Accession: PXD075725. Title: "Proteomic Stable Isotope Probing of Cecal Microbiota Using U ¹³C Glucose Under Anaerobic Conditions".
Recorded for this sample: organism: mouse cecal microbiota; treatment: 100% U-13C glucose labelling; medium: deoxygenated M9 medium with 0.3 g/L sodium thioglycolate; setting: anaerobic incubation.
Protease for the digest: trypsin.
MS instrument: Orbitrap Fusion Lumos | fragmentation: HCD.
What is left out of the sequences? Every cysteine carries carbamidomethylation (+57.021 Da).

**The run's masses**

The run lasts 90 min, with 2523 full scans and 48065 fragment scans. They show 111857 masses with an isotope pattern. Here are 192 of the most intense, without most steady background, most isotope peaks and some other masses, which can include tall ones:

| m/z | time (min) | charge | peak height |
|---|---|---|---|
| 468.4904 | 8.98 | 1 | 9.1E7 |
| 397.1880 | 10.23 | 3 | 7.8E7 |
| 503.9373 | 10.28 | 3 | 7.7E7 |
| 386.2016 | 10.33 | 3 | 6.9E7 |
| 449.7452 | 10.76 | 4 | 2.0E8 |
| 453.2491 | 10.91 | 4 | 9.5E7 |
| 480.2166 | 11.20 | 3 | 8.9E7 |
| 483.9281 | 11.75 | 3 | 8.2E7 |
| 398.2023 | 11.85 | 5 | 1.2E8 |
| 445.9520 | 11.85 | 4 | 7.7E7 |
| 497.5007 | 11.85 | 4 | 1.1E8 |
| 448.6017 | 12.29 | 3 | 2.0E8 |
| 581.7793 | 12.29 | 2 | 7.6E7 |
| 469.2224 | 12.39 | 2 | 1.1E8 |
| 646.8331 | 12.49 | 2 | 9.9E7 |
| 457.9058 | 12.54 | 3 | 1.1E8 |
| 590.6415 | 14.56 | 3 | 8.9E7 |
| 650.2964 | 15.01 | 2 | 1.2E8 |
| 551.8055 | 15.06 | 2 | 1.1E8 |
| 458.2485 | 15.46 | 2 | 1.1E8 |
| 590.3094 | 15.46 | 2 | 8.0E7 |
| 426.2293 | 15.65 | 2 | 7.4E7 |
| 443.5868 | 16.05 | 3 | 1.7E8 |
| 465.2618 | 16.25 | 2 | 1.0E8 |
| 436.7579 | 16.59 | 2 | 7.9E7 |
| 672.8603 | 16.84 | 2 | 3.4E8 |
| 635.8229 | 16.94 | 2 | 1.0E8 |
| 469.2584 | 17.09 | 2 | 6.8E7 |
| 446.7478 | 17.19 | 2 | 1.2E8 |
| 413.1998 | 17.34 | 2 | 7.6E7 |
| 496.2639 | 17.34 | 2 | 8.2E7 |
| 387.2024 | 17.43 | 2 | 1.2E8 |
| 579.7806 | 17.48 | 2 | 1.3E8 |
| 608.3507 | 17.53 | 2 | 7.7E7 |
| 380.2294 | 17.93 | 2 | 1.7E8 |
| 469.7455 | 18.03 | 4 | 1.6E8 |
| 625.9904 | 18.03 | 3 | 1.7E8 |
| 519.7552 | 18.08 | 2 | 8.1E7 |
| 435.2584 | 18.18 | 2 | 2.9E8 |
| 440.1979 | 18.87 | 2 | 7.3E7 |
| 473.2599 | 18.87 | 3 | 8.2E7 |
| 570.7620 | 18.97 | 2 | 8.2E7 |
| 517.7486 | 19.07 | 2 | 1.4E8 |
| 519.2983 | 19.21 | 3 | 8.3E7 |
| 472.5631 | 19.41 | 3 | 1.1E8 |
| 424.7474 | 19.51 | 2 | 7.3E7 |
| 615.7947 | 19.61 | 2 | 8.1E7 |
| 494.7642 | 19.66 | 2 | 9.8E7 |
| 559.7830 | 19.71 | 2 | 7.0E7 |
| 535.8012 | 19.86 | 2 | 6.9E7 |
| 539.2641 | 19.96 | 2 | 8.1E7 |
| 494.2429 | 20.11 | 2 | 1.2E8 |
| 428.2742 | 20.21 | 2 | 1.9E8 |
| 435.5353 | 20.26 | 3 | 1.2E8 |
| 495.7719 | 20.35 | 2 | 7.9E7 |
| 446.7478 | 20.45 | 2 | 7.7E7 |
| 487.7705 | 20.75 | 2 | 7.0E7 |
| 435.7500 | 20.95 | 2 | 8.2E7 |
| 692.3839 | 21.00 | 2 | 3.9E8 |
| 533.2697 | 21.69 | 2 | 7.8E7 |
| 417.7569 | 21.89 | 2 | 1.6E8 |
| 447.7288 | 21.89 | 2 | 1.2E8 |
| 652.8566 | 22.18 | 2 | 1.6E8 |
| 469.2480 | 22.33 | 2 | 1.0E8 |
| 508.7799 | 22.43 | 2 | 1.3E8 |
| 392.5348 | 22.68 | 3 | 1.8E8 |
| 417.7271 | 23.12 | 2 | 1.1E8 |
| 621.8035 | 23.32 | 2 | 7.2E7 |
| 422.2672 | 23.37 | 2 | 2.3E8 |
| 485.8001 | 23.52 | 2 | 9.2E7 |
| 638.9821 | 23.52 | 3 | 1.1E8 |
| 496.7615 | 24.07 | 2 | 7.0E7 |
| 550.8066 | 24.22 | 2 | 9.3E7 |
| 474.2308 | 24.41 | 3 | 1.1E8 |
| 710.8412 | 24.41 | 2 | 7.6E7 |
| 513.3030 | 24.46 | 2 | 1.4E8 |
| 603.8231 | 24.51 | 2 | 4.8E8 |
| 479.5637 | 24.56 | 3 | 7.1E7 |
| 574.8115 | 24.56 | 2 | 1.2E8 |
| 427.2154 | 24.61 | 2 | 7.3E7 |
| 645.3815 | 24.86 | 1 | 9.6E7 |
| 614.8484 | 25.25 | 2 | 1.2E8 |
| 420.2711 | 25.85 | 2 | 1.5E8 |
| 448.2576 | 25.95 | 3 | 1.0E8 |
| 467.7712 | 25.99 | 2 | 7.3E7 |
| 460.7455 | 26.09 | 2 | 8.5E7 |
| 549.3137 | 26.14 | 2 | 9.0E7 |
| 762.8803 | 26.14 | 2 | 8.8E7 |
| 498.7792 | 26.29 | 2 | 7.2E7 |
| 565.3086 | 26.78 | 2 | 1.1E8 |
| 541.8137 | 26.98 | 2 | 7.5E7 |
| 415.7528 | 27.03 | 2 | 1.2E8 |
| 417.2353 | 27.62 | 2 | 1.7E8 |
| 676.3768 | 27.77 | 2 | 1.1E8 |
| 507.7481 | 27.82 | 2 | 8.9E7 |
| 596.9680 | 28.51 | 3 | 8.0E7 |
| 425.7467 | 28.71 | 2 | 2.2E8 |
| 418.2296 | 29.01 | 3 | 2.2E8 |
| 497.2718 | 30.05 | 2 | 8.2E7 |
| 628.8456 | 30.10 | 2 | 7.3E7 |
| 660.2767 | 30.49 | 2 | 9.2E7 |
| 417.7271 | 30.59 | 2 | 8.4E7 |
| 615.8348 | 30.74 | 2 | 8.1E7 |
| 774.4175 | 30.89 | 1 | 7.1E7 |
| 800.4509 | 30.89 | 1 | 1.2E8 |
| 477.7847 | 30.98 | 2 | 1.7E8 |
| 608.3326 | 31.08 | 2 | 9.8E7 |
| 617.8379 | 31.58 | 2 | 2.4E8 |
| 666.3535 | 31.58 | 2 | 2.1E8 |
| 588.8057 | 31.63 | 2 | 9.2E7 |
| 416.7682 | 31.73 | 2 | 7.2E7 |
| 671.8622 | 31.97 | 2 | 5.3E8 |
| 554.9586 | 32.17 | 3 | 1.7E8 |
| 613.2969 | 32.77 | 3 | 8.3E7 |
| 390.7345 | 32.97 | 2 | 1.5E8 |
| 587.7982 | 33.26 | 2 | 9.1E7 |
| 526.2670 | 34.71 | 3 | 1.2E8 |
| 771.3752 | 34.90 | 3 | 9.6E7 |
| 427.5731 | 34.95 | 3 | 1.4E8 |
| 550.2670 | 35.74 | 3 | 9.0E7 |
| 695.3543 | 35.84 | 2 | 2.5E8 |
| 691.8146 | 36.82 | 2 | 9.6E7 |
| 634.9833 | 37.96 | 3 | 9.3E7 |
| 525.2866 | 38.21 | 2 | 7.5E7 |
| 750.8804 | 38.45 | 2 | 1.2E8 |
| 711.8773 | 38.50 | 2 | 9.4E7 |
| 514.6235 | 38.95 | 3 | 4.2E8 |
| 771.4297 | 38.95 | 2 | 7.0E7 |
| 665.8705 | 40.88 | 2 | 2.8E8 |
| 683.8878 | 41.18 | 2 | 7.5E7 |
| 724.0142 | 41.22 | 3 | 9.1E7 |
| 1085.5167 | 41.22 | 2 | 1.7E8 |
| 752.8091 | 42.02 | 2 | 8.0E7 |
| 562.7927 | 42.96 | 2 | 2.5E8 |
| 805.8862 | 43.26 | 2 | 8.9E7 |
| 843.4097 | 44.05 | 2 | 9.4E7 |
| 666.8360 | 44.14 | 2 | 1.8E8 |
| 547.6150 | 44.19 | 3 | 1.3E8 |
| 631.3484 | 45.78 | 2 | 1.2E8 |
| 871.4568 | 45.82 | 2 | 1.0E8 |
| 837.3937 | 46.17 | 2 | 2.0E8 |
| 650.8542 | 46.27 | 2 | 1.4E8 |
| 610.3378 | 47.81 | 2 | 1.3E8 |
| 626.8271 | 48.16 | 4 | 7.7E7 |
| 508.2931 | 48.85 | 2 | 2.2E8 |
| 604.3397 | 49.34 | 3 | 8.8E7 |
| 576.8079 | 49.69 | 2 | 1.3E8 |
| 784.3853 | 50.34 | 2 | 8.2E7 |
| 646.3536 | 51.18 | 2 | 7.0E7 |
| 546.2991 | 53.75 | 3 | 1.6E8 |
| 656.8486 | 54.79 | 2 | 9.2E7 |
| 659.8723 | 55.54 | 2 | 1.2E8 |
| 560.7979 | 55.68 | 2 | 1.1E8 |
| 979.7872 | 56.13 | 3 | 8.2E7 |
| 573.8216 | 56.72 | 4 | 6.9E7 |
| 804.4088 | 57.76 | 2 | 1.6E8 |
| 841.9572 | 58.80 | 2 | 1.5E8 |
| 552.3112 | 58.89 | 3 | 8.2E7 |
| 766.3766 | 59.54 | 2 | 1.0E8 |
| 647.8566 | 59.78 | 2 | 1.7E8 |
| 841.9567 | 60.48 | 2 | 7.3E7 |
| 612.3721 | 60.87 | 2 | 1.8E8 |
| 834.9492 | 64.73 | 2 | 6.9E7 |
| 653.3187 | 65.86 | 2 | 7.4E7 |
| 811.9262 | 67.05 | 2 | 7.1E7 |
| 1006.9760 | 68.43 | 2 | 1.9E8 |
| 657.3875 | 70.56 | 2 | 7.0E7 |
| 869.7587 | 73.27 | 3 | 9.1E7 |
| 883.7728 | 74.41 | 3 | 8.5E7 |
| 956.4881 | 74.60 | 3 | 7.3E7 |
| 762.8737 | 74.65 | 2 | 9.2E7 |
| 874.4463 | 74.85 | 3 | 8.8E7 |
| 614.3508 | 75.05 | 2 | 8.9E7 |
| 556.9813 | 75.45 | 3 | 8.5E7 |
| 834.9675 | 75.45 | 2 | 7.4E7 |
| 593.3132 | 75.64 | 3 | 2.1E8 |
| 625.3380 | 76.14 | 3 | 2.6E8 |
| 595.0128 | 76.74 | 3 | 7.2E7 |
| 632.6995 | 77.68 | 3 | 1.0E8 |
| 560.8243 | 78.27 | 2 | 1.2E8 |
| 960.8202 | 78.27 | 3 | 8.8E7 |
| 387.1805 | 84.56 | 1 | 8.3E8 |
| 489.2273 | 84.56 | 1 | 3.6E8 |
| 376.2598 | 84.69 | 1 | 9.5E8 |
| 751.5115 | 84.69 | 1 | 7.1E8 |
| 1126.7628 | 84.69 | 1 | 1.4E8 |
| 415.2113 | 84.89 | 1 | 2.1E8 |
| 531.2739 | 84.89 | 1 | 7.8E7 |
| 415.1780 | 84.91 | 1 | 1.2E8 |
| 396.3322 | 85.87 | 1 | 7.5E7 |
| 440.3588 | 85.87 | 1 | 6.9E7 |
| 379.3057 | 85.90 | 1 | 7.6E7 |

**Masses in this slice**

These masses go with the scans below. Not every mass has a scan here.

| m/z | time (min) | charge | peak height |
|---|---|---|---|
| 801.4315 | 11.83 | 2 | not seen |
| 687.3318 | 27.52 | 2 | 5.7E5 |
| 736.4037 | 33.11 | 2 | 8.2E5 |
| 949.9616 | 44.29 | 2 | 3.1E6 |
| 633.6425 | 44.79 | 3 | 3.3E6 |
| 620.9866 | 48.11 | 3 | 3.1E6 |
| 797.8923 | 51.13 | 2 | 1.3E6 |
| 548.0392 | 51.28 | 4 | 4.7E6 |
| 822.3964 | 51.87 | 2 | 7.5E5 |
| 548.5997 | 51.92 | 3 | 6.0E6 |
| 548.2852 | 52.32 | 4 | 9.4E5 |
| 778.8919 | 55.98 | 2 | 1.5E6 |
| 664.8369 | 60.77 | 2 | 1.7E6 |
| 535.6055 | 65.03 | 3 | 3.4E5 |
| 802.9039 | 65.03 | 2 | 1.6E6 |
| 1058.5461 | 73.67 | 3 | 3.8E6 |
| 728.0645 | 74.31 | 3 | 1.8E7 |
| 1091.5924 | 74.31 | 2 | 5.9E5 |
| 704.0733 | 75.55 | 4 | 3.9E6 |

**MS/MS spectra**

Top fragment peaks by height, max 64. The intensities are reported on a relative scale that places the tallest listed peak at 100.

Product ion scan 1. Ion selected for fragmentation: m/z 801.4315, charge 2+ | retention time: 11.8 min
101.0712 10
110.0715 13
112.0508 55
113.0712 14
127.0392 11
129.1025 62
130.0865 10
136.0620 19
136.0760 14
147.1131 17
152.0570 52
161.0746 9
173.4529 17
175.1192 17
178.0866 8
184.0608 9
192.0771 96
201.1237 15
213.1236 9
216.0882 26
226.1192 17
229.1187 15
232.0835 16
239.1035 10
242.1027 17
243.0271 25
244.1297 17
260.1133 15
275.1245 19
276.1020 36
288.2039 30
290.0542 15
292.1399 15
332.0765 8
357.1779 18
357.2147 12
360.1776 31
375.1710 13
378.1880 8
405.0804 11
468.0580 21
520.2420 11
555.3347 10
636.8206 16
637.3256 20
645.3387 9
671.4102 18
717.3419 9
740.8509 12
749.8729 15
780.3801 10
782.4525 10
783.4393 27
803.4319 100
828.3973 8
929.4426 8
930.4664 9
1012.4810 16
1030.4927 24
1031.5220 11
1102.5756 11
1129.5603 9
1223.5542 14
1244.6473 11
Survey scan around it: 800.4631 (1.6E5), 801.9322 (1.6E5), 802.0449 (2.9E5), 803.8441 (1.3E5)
Best hit: DKIAAATSGDPEKVAK selected as M+1
Chance of being right: 85%
Also possible: something else 15%
What each peak is: 129.1025 = y(1)-H2O | 130.0865 = y(1)-NH3 | 147.1131 = y(1) | 201.1237 = y(2)-NH3 | 226.1192 = b(2)-H2O | 244.1297 = b(2) | 357.2147 = b(3) | 671.4102 = y(6) | 1102.5756 = y(11) | 1244.6473 = y(13)

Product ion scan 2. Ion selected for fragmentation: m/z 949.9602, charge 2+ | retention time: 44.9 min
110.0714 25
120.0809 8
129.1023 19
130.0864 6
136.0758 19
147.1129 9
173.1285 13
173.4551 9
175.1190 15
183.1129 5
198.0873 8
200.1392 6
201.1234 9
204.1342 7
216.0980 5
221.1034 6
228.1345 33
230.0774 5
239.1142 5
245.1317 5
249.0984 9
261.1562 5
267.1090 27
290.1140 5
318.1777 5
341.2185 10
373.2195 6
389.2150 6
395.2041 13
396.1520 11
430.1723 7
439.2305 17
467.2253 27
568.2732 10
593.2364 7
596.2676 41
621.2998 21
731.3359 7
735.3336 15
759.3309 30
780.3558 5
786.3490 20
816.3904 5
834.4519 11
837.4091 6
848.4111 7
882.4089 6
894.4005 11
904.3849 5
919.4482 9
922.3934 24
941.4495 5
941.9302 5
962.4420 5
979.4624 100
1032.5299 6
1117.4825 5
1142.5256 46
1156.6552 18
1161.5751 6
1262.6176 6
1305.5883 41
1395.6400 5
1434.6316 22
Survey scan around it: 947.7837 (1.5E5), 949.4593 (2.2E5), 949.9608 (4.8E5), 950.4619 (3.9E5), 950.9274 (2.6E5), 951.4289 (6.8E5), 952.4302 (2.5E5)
Best hit: LNIYDADEKSVFDANGK
Chance of being right: 99%
What each peak is: 120.0809 = imm(F) | 129.1023 = y(1)-H2O | 130.0864 = y(1)-NH3 | 136.0758 = imm(Y) | 147.1129 = y(1) | 200.1392 = a(2) | 204.1342 = y(2) | 228.1345 = b(2) | 318.1777 = y(3) | 341.2185 = b(3) | 389.2150 = y(4) | 837.4091 = y(8) | 941.4495 = parent-NH3++ | 1395.6400 = y(13)
Probably co-isolated: SLEHEYYPFNPEGYR [z=2] - 175.1190 = y(1) | 201.1234 = b(2) | 395.2041 = y(3) | 467.2253 = b(4) | 596.2676 = b(5) | 621.2998 = y(5) | 759.3309 = b(6) | 882.4089 = y(7) | 922.3934 = b(7) | 979.4624 = y(8) | 1142.5256 = y(9) | 1305.5883 = y(10) | 1434.6316 = y(11)

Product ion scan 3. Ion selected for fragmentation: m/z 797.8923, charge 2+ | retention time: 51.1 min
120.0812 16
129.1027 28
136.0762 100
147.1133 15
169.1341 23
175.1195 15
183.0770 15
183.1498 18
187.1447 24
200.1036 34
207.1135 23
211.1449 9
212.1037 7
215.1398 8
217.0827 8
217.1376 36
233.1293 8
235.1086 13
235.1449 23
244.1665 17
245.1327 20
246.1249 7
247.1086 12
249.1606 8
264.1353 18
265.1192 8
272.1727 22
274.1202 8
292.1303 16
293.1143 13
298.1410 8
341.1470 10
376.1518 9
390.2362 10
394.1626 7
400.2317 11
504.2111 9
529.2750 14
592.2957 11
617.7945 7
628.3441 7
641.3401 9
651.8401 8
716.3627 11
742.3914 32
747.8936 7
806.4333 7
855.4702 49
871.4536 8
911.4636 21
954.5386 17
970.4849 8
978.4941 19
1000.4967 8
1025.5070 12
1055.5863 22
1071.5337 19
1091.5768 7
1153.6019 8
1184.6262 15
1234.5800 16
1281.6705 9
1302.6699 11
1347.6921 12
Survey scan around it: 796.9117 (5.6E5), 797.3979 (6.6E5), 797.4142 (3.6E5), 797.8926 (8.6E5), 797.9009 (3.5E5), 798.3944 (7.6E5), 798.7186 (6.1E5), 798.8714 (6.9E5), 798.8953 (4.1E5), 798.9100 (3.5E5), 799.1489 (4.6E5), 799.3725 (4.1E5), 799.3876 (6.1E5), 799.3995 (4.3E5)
Best hit: no peptide assigned

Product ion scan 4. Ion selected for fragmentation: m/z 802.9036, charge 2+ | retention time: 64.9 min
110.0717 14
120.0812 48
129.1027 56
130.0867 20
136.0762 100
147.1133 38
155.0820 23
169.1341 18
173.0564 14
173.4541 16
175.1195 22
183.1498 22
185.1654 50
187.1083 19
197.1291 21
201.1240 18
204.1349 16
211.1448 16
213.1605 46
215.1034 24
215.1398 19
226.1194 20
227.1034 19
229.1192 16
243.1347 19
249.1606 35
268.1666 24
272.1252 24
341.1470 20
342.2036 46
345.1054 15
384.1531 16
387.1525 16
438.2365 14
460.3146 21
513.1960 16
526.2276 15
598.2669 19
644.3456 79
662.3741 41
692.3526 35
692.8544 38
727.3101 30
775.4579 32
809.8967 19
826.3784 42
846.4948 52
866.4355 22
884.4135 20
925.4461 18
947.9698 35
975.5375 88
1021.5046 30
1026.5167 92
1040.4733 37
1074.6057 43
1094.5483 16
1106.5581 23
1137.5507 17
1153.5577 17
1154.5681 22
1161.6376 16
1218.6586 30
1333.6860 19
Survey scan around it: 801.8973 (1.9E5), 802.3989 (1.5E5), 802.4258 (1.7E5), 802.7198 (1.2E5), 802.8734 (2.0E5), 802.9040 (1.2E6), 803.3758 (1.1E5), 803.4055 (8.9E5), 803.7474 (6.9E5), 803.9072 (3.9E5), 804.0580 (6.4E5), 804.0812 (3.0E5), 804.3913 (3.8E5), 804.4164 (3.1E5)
Best hit: GDVDGSVEALSDSLIK
Chance of being right: 99%
What each peak is: 129.1027 = y(1)-H2O | 130.0867 = y(1)-NH3 | 147.1133 = y(1) | 173.0564 = b(2) | 272.1252 = b(3) | 387.1525 = b(4) | 460.3146 = y(4) | 513.1960 = b(6)-H2O | 662.3741 = y(6) | 775.4579 = y(7) | 846.4948 = y(8) | 975.5375 = y(9) | 1074.6057 = y(10) | 1161.6376 = y(11) | 1218.6586 = y(12) | 1333.6860 = y(13)

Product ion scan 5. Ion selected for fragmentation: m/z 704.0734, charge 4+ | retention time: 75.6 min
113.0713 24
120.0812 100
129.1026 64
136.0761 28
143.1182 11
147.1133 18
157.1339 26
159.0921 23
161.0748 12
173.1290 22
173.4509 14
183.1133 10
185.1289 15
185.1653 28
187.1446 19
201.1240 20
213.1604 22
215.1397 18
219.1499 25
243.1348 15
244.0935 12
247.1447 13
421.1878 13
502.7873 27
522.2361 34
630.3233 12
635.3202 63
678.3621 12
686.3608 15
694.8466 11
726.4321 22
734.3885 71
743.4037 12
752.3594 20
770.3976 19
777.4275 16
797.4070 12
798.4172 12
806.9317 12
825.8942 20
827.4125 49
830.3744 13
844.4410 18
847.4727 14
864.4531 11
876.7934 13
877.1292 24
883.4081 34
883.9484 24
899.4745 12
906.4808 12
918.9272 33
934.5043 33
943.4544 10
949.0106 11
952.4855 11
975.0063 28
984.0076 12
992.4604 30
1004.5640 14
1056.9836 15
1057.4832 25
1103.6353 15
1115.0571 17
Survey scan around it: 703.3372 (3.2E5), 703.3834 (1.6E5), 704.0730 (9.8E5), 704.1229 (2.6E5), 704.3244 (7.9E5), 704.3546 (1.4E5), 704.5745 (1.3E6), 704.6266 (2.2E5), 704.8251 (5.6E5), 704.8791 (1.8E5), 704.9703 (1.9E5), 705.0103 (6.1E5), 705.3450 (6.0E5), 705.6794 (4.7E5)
Best hit: GMGVENIEFADFDEAVHAAFDGKESK
Chance of being right: 90%
What each peak is: 120.0812 = imm(F) | 129.1026 = y(1)-H2O | 147.1133 = y(1) | 161.0748 = a(2) | 630.3233 = y(12)++ | 694.8466 = y(13)++ | 752.3594 = y(14)++ | 825.8942 = y(15)++ | 830.3744 = b(8) | 883.4081 = y(16)++ | 918.9272 = y(17)++ | 952.4855 = y(9) | 992.4604 = y(18)++ | 1056.9836 = y(19)++ | 1057.4832 = y(19)++ isotope

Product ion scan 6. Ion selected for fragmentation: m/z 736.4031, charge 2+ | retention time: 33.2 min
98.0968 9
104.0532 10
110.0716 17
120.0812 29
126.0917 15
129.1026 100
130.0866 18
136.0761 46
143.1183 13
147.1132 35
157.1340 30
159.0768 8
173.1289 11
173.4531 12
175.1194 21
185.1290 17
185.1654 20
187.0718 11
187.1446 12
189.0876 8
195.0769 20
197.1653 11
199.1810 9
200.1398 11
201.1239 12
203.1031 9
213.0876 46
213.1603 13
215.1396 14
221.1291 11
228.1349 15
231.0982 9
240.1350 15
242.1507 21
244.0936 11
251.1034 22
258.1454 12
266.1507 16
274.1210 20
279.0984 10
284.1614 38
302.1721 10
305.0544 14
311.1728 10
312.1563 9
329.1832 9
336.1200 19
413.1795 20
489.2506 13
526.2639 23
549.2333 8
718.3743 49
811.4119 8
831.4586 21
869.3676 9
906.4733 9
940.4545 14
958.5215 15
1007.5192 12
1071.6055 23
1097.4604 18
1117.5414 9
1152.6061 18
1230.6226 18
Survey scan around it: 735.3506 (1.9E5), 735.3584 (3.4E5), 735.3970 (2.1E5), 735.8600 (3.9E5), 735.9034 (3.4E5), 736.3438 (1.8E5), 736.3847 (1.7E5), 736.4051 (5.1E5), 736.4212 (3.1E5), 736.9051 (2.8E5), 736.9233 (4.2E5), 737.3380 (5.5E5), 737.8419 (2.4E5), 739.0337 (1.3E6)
Best hit: KILELNLNEEEK
Chance of being right: 85%
Also possible: something else 15%
What each peak is: 129.1026 = y(1)-H2O | 130.0866 = y(1)-NH3 | 147.1132 = y(1) | 258.1454 = y(2)-H2O | 1117.5414 = y(9) | 1230.6226 = y(10)

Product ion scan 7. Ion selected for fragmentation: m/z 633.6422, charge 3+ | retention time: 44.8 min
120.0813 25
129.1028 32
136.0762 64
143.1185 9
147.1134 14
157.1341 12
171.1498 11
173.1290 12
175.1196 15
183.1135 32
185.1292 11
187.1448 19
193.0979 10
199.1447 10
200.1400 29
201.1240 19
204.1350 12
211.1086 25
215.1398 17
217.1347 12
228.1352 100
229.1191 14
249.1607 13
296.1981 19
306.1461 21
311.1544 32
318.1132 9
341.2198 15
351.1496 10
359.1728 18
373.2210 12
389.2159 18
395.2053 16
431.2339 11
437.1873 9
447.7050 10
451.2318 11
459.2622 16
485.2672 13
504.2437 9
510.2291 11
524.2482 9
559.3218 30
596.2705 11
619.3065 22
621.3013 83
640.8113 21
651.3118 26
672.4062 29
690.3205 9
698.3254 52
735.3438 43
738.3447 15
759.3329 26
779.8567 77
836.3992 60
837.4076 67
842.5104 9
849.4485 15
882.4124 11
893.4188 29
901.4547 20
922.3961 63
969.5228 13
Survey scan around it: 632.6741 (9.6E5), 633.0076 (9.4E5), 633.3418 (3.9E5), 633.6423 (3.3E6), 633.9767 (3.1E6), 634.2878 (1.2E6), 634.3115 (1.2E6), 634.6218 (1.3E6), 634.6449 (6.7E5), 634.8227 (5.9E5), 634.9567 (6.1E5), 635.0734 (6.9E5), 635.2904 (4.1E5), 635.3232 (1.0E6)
Same neutral mass as scan 2, at another charge and at about the same time. The peaks in common include scan 2's b(2), b(3), y(1), y(2), y(4) and y(8).
Best hit: LNIYDADEKSVFDANGK
Chance of being right: 98%
What each peak is: 120.0813 = imm(F) | 129.1028 = y(1)-H2O | 136.0762 = imm(Y) | 147.1134 = y(1) | 200.1400 = a(2) | 204.1350 = y(2) | 211.1086 = b(2)-NH3 | 228.1352 = b(2) | 341.2198 = b(3) | 389.2159 = y(4) | 504.2437 = y(5) | 619.3065 = b(5) | 640.8113 = y(12)++ | 651.3118 = y(6) | 698.3254 = y(13)++ | 779.8567 = y(14)++ | 836.3992 = y(15)++ | 837.4076 = y(8) | 893.4188 = y(16)++
Probably co-isolated: SLEHEYYPFNPEGYR [z=3] - 175.1196 = y(1) | 201.1240 = b(2) | 395.2053 = y(3) | 524.2482 = y(4) | 596.2705 = b(5) | 621.3013 = y(5) | 735.3438 = y(6) | 759.3329 = b(6) | 882.4124 = y(7) | 922.3961 = b(7)

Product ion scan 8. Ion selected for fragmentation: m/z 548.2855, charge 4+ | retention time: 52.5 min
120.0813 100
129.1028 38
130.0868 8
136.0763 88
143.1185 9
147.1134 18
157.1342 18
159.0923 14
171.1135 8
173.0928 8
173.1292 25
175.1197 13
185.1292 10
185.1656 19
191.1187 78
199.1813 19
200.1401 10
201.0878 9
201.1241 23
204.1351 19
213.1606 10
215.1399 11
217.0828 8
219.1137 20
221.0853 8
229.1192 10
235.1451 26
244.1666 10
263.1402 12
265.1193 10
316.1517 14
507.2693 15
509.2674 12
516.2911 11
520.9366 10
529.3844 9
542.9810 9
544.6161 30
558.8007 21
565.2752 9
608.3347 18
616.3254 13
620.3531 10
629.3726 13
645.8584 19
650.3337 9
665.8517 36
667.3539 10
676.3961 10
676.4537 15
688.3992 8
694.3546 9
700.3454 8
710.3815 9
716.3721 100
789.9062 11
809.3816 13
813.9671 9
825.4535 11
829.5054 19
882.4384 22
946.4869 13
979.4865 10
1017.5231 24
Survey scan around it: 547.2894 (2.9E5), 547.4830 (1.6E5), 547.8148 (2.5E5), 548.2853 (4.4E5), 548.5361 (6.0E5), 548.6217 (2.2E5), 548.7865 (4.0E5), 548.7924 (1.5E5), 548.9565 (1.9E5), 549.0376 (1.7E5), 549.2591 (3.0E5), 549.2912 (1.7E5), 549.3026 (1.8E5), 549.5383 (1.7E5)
Best hit: SGVTHFAAEN[Deamidated]GEEALFIIRK
Chance of being right: 80%
Also possible: something else 20%
What each peak is: 120.0813 = imm(F) | 129.1028 = y(1)-H2O | 130.0868 = y(1)-NH3 | 147.1134 = y(1) | 200.1401 = y(3)-NH3++ | 529.3844 = y(4) | 645.8584 = y(11)++ | 676.4537 = y(5) | 700.3454 = b(7) | 710.3815 = y(12)++

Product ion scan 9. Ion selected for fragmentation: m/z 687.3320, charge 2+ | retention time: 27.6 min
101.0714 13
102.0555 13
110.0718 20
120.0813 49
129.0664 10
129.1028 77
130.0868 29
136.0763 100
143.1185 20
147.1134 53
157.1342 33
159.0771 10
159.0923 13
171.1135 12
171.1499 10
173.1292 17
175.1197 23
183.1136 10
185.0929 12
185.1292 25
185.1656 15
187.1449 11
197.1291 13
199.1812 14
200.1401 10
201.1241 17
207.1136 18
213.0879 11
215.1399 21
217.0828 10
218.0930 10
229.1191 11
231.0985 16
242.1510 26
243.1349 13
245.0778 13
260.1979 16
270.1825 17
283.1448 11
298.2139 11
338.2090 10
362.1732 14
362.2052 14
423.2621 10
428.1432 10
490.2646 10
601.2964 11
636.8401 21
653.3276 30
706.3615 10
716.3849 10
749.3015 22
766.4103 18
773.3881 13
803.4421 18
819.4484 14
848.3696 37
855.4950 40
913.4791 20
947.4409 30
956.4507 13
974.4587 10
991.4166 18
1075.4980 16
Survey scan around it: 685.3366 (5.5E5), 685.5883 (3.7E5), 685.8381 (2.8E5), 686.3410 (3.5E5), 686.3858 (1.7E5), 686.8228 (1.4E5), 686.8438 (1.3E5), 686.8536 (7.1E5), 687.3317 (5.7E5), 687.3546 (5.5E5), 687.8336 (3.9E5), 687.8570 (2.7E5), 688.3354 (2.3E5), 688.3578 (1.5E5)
Best hit: ETTEFLYQSGAK
Chance of being right: 99%
What each peak is: 101.0714 = imm(Q) | 102.0555 = a(1) | 120.0813 = imm(F) | 129.1028 = y(1)-H2O | 130.0868 = y(1)-NH3 | 136.0763 = imm(Y) | 147.1134 = y(1) | 200.1401 = y(2)-H2O | 201.1241 = y(2)-NH3 | 213.0879 = b(2)-H2O | 231.0985 = b(2) | 362.2052 = y(4) | 490.2646 = y(5) | 653.3276 = y(6) | 766.4103 = y(7) | 913.4791 = y(8)

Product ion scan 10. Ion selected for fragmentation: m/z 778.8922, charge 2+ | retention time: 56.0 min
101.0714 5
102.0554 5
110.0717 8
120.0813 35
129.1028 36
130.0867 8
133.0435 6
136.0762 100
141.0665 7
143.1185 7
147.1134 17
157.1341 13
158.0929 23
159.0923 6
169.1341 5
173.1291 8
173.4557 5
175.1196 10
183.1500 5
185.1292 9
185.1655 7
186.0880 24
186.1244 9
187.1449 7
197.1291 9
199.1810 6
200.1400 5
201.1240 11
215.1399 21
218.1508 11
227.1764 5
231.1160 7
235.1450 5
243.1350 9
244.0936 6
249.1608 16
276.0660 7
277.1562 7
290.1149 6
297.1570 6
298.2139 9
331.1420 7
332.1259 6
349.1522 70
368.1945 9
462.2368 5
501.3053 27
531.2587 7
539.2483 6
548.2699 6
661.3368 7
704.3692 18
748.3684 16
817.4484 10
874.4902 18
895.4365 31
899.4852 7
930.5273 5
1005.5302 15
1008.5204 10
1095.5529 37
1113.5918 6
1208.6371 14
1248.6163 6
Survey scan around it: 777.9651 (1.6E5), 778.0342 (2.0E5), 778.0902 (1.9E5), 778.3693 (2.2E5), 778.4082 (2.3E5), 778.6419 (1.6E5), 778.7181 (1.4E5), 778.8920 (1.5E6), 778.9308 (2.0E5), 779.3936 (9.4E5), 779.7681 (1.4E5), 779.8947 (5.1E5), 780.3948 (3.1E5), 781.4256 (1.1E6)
Best hit: NAYISIFSCPSVAK
Chance of being right: 99%
What each peak is: 120.0813 = imm(F) | 129.1028 = y(1)-H2O | 130.0867 = y(1)-NH3 | 133.0435 = imm(C(cam)) | 136.0762 = imm(Y) | 147.1134 = y(1) | 158.0929 = a(2) | 186.0880 = b(2) | 200.1400 = y(2)-H2O | 201.1240 = y(2)-NH3 | 218.1508 = y(2) | 249.1608 = int YI-CO | 277.1562 = int YI | 331.1420 = b(3)-H2O | 332.1259 = b(3)-NH3 | 349.1522 = b(3) | 462.2368 = b(4) | 501.3053 = y(5) | 531.2587 = b(5)-H2O | 661.3368 = y(6) | 748.3684 = y(7) | 895.4365 = y(8) | 1008.5204 = y(9) | 1095.5529 = y(10) | 1208.6371 = y(11)

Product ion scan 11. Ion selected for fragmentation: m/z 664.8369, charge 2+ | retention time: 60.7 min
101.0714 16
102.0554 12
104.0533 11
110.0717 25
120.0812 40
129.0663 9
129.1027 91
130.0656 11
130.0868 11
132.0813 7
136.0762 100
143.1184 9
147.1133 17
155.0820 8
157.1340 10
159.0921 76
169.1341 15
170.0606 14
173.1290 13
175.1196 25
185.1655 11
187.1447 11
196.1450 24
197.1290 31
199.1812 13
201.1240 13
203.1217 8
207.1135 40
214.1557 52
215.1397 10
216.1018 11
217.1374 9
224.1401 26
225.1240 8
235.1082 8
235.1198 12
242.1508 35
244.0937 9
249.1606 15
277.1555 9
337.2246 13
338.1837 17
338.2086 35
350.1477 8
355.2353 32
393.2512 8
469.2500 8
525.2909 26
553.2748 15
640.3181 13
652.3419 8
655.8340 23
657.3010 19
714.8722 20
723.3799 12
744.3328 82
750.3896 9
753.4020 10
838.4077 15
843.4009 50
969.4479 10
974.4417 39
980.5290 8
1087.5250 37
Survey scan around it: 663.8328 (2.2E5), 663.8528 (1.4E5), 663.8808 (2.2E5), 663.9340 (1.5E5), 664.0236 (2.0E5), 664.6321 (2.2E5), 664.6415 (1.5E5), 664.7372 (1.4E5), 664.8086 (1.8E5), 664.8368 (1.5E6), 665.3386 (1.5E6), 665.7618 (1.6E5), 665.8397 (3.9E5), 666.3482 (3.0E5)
Best hit: QLLMVSGFDRY
Chance of being right: 99%
What each peak is: 101.0714 = a(1) | 104.0533 = imm(M) | 120.0812 = imm(F) | 136.0762 = imm(Y) | 214.1557 = a(2) | 224.1401 = b(2)-H2O | 225.1240 = b(2)-NH3 | 242.1508 = b(2) | 337.2246 = b(3)-H2O | 338.1837 = y(2) | 338.2086 = b(3)-NH3 | 355.2353 = b(3) | 469.2500 = b(4)-NH3 | 655.8340 = parent-H2O++ | 657.3010 = y(5) | 744.3328 = y(6) | 843.4009 = y(7) | 974.4417 = y(8) | 1087.5250 = y(9)

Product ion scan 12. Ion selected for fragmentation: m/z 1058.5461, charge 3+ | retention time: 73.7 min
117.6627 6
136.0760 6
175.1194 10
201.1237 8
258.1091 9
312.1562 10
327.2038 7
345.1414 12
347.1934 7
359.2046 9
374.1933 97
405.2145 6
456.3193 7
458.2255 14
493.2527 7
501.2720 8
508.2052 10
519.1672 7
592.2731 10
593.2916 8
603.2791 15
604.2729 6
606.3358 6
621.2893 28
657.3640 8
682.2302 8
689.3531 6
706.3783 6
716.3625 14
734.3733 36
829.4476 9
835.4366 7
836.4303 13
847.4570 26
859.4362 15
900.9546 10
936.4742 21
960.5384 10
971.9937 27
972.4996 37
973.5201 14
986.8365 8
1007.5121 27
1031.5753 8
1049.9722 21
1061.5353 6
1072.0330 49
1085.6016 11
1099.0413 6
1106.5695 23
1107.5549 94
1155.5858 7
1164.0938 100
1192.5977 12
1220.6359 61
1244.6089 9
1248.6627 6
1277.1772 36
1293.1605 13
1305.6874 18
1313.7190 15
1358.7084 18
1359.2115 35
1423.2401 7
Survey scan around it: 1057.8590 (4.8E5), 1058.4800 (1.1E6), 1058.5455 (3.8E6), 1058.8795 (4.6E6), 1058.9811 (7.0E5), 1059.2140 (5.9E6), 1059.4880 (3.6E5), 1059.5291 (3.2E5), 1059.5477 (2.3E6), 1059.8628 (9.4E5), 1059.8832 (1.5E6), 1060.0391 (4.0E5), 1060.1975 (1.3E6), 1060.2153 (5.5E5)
Best hit: not identified

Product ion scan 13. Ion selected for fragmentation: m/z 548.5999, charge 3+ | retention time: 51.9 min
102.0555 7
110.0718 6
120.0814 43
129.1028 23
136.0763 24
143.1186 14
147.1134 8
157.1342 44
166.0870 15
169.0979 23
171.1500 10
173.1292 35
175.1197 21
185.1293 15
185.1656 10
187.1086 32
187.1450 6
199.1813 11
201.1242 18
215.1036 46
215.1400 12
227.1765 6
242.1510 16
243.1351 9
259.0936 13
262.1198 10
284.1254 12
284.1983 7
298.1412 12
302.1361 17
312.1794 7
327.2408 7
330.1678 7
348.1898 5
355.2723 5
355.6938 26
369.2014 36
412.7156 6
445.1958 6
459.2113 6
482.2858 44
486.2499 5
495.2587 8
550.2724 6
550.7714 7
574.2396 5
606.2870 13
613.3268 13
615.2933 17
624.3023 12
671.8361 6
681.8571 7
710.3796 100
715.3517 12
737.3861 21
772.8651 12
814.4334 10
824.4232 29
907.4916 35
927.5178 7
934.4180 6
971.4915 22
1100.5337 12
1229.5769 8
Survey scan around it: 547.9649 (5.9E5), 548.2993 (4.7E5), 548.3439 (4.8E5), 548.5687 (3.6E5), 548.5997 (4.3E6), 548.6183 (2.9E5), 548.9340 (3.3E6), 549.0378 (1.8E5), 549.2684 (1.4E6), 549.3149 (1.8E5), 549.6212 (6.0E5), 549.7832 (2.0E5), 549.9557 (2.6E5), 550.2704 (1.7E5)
Best hit: VDSLEEFNPMLGHR
Chance of being right: 99%
What each peak is: 102.0555 = imm(E) | 110.0718 = imm(H) | 120.0814 = imm(F) | 173.1292 = int SL-CO | 175.1197 = y(1) | 187.1086 = a(2) | 201.1242 = int SL | 215.1036 = b(2) | 215.1400 = int LE-CO | 243.1351 = int LE | 259.0936 = int EE | 262.1198 = int FN | 284.1254 = b(3)-H2O | 302.1361 = b(3) | 312.1794 = y(2) | 330.1678 = int SLE | 355.6938 = y(6)++ | 369.2014 = y(3) | 412.7156 = y(7)++ | 445.1958 = int DSLE | 459.2113 = int SLEE | 482.2858 = y(4) | 486.2499 = y(8)++ | 550.7714 = y(9)++ | 606.2870 = y(10)-H2O++ | 613.3268 = y(5) | 615.2933 = y(10)++ | 671.8361 = y(11)++ | 710.3796 = y(6) | 715.3517 = y(12)++ | 772.8651 = y(13)++ | 824.4232 = y(7) | 934.4180 = b(8) | 971.4915 = y(8) | 1100.5337 = y(9) | 1229.5769 = y(10)

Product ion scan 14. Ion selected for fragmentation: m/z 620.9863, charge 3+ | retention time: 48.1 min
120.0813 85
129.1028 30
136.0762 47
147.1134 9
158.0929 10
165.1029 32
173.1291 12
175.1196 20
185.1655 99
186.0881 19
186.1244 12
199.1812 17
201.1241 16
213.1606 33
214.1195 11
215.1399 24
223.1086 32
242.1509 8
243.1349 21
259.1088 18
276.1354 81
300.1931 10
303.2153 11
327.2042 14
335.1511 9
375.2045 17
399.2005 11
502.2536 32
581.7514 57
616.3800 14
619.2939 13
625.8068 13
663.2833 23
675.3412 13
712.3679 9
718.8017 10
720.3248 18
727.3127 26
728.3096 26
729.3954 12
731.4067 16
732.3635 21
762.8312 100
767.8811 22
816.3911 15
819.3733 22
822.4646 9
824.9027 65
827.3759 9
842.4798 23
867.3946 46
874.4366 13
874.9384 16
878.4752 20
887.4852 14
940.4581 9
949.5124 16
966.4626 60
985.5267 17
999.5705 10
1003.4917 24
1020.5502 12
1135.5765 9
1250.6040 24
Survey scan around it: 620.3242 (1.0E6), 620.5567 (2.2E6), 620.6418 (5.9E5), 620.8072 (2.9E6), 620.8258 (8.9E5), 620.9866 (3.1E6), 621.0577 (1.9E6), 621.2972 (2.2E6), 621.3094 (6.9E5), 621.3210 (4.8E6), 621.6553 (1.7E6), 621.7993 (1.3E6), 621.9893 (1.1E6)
Best hit: IVNANVDDAAFDALEKR
Chance of being right: 99%
What each peak is: 120.0813 = imm(F) | 158.0929 = y(1)-NH3 | 175.1196 = y(1) | 185.1655 = a(2) | 213.1606 = b(2) | 303.2153 = y(2) | 327.2042 = b(3) | 399.2005 = int VNAN | 616.3800 = y(5) | 625.8068 = y(11)++ | 675.3412 = y(12)++ | 731.4067 = y(6) | 732.3635 = y(13)++ | 767.8811 = y(14)++ | 816.3911 = y(15)-NH3++ | 824.9027 = y(15)++ | 874.4366 = y(16)++ | 874.9384 = y(16)++ isotope | 878.4752 = y(7) | 949.5124 = y(8) | 966.4626 = b(10)-NH3 | 1020.5502 = y(9) | 1135.5765 = y(10) | 1250.6040 = y(11)

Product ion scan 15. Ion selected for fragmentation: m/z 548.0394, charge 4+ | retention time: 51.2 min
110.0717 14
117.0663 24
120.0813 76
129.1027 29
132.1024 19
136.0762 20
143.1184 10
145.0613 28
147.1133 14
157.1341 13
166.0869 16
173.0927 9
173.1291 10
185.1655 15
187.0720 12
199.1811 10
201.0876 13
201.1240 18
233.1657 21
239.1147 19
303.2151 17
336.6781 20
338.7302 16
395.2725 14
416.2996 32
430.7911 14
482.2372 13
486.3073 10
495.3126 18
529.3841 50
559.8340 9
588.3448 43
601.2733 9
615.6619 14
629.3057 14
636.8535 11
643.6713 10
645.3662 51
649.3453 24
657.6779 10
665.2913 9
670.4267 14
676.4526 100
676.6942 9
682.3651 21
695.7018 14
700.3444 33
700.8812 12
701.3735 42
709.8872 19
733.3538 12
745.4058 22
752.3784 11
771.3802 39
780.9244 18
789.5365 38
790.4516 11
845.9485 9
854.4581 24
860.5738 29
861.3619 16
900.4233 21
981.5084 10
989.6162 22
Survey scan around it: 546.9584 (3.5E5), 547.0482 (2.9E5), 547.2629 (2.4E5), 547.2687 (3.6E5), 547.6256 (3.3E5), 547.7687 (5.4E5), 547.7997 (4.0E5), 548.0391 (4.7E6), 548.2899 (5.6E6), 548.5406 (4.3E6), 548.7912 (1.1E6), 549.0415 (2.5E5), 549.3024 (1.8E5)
Best hit: SGVTHFAAENGEEALFIIRK
Chance of being right: 99%
What each peak is: 110.0717 = imm(H) | 117.0663 = a(2) | 120.0813 = imm(F) | 129.1027 = y(1)-H2O | 145.0613 = b(2) | 147.1133 = y(1) | 173.0927 = int AE-CO | 173.1291 = int VT-CO | 187.0720 = int GE | 201.0876 = int AE | 201.1240 = int VT | 239.1147 = int TH | 303.2151 = y(2) | 338.7302 = y(5)++ | 395.2725 = y(6)++ | 416.2996 = y(3) | 430.7911 = y(7)++ | 482.2372 = b(5) | 486.3073 = y(8)-H2O++ | 495.3126 = y(8)++ | 529.3841 = y(4) | 559.8340 = y(9)++ | 588.3448 = y(10)++ | 615.6619 = y(16)+++ | 629.3057 = b(6) | 636.8535 = y(11)-NH3++ | 645.3662 = y(11)++ | 649.3453 = y(17)+++ | 665.2913 = b(13)++ | 676.4526 = y(5) | 682.3651 = y(18)+++ | 700.3444 = b(7) | 700.8812 = y(12)-H2O++ | 701.3735 = y(19)+++ | 709.8872 = y(12)++ | 745.4058 = y(13)++ | 771.3802 = b(8) | 780.9244 = y(14)++ | 789.5365 = y(6) | 845.9485 = y(15)-NH3++ | 854.4581 = y(15)++ | 860.5738 = y(7) | 900.4233 = b(9) | 989.6162 = y(8)

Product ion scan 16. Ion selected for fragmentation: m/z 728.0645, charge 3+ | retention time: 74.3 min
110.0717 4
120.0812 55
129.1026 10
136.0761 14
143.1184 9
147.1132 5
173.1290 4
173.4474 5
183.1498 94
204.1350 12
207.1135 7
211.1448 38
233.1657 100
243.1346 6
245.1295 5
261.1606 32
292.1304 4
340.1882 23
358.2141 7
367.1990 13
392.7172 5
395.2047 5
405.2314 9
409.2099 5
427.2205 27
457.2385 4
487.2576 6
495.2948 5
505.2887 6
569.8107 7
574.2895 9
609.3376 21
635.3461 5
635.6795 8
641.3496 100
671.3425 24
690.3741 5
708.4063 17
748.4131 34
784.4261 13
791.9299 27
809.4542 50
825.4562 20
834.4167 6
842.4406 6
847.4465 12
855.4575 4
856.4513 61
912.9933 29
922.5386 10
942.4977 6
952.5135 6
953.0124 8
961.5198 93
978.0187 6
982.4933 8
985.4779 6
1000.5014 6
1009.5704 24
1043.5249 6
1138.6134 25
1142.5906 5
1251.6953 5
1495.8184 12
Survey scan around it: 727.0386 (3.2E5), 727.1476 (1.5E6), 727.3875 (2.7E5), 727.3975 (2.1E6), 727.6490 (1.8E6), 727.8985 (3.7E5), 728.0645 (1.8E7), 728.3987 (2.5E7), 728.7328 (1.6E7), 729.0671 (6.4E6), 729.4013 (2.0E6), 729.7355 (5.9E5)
Best hit: IFPIESPFIESITVNKYGK
Chance of being right: 99%
What each peak is: 120.0812 = imm(F) | 129.1026 = y(1)-H2O | 136.0761 = imm(Y) | 147.1132 = y(1) | 183.1498 = int PI-CO | 204.1350 = y(2) | 211.1448 = int PI | 233.1657 = a(2) | 243.1346 = int IE | 245.1295 = int FP | 261.1606 = b(2) | 340.1882 = int PIE | 358.2141 = b(3) | 367.1990 = y(3) | 405.2314 = y(7)++ | 427.2205 = int PIES | 487.2576 = int FPIE | 495.2948 = y(4) | 505.2887 = y(9)++ | 569.8107 = y(10)++ | 574.2895 = int PFIES | 609.3376 = y(5) | 641.3496 = y(17)+++ | 671.3425 = int PIESPF | 690.3741 = y(18)+++ | 708.4063 = y(6) | 748.4131 = y(13)++ | 784.4261 = b(7) | 791.9299 = y(14)++ | 809.4542 = y(7) | 847.4465 = y(15)-H2O++ | 856.4513 = y(15)++ | 912.9933 = y(16)++ | 922.5386 = y(8) | 952.5135 = y(17)-H2O++ | 953.0124 = y(17)-NH3++ | 961.5198 = y(17)++ | 1009.5704 = y(9) | 1138.6134 = y(10) | 1251.6953 = y(11) | 1495.8184 = y(13)

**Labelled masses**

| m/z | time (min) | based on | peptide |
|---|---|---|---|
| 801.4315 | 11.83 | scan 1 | DKIAAATSGDPEKVAK selected as M+1 |
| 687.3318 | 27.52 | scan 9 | ETTEFLYQSGAK |
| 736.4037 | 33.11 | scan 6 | KILELNLNEEEK |
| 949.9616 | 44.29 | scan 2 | LNIYDADEKSVFDANGK |
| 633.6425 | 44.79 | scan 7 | LNIYDADEKSVFDANGK |
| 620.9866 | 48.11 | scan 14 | IVNANVDDAAFDALEKR |
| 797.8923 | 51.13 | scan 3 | not assigned |
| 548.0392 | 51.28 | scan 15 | SGVTHFAAENGEEALFIIRK |
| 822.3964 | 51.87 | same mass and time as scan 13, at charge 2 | VDSLEEFNPMLGHR |
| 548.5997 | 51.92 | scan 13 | VDSLEEFNPMLGHR |
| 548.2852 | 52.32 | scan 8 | SGVTHFAAEN[Deamidated]GEEALFIIRK (uncertain) |
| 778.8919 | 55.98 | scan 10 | NAYISIFSCPSVAK |
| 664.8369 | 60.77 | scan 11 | QLLMVSGFDRY |
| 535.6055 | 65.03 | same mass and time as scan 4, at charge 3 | GDVDGSVEALSDSLIK |
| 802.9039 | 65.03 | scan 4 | GDVDGSVEALSDSLIK |
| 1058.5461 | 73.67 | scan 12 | not assigned |
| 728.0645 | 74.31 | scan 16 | IFPIESPFIESITVNKYGK |
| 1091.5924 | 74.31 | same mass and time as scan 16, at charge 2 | IFPIESPFIESITVNKYGK |
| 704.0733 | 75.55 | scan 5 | GMGVENIEFADFDEAVHAAFDGKESK |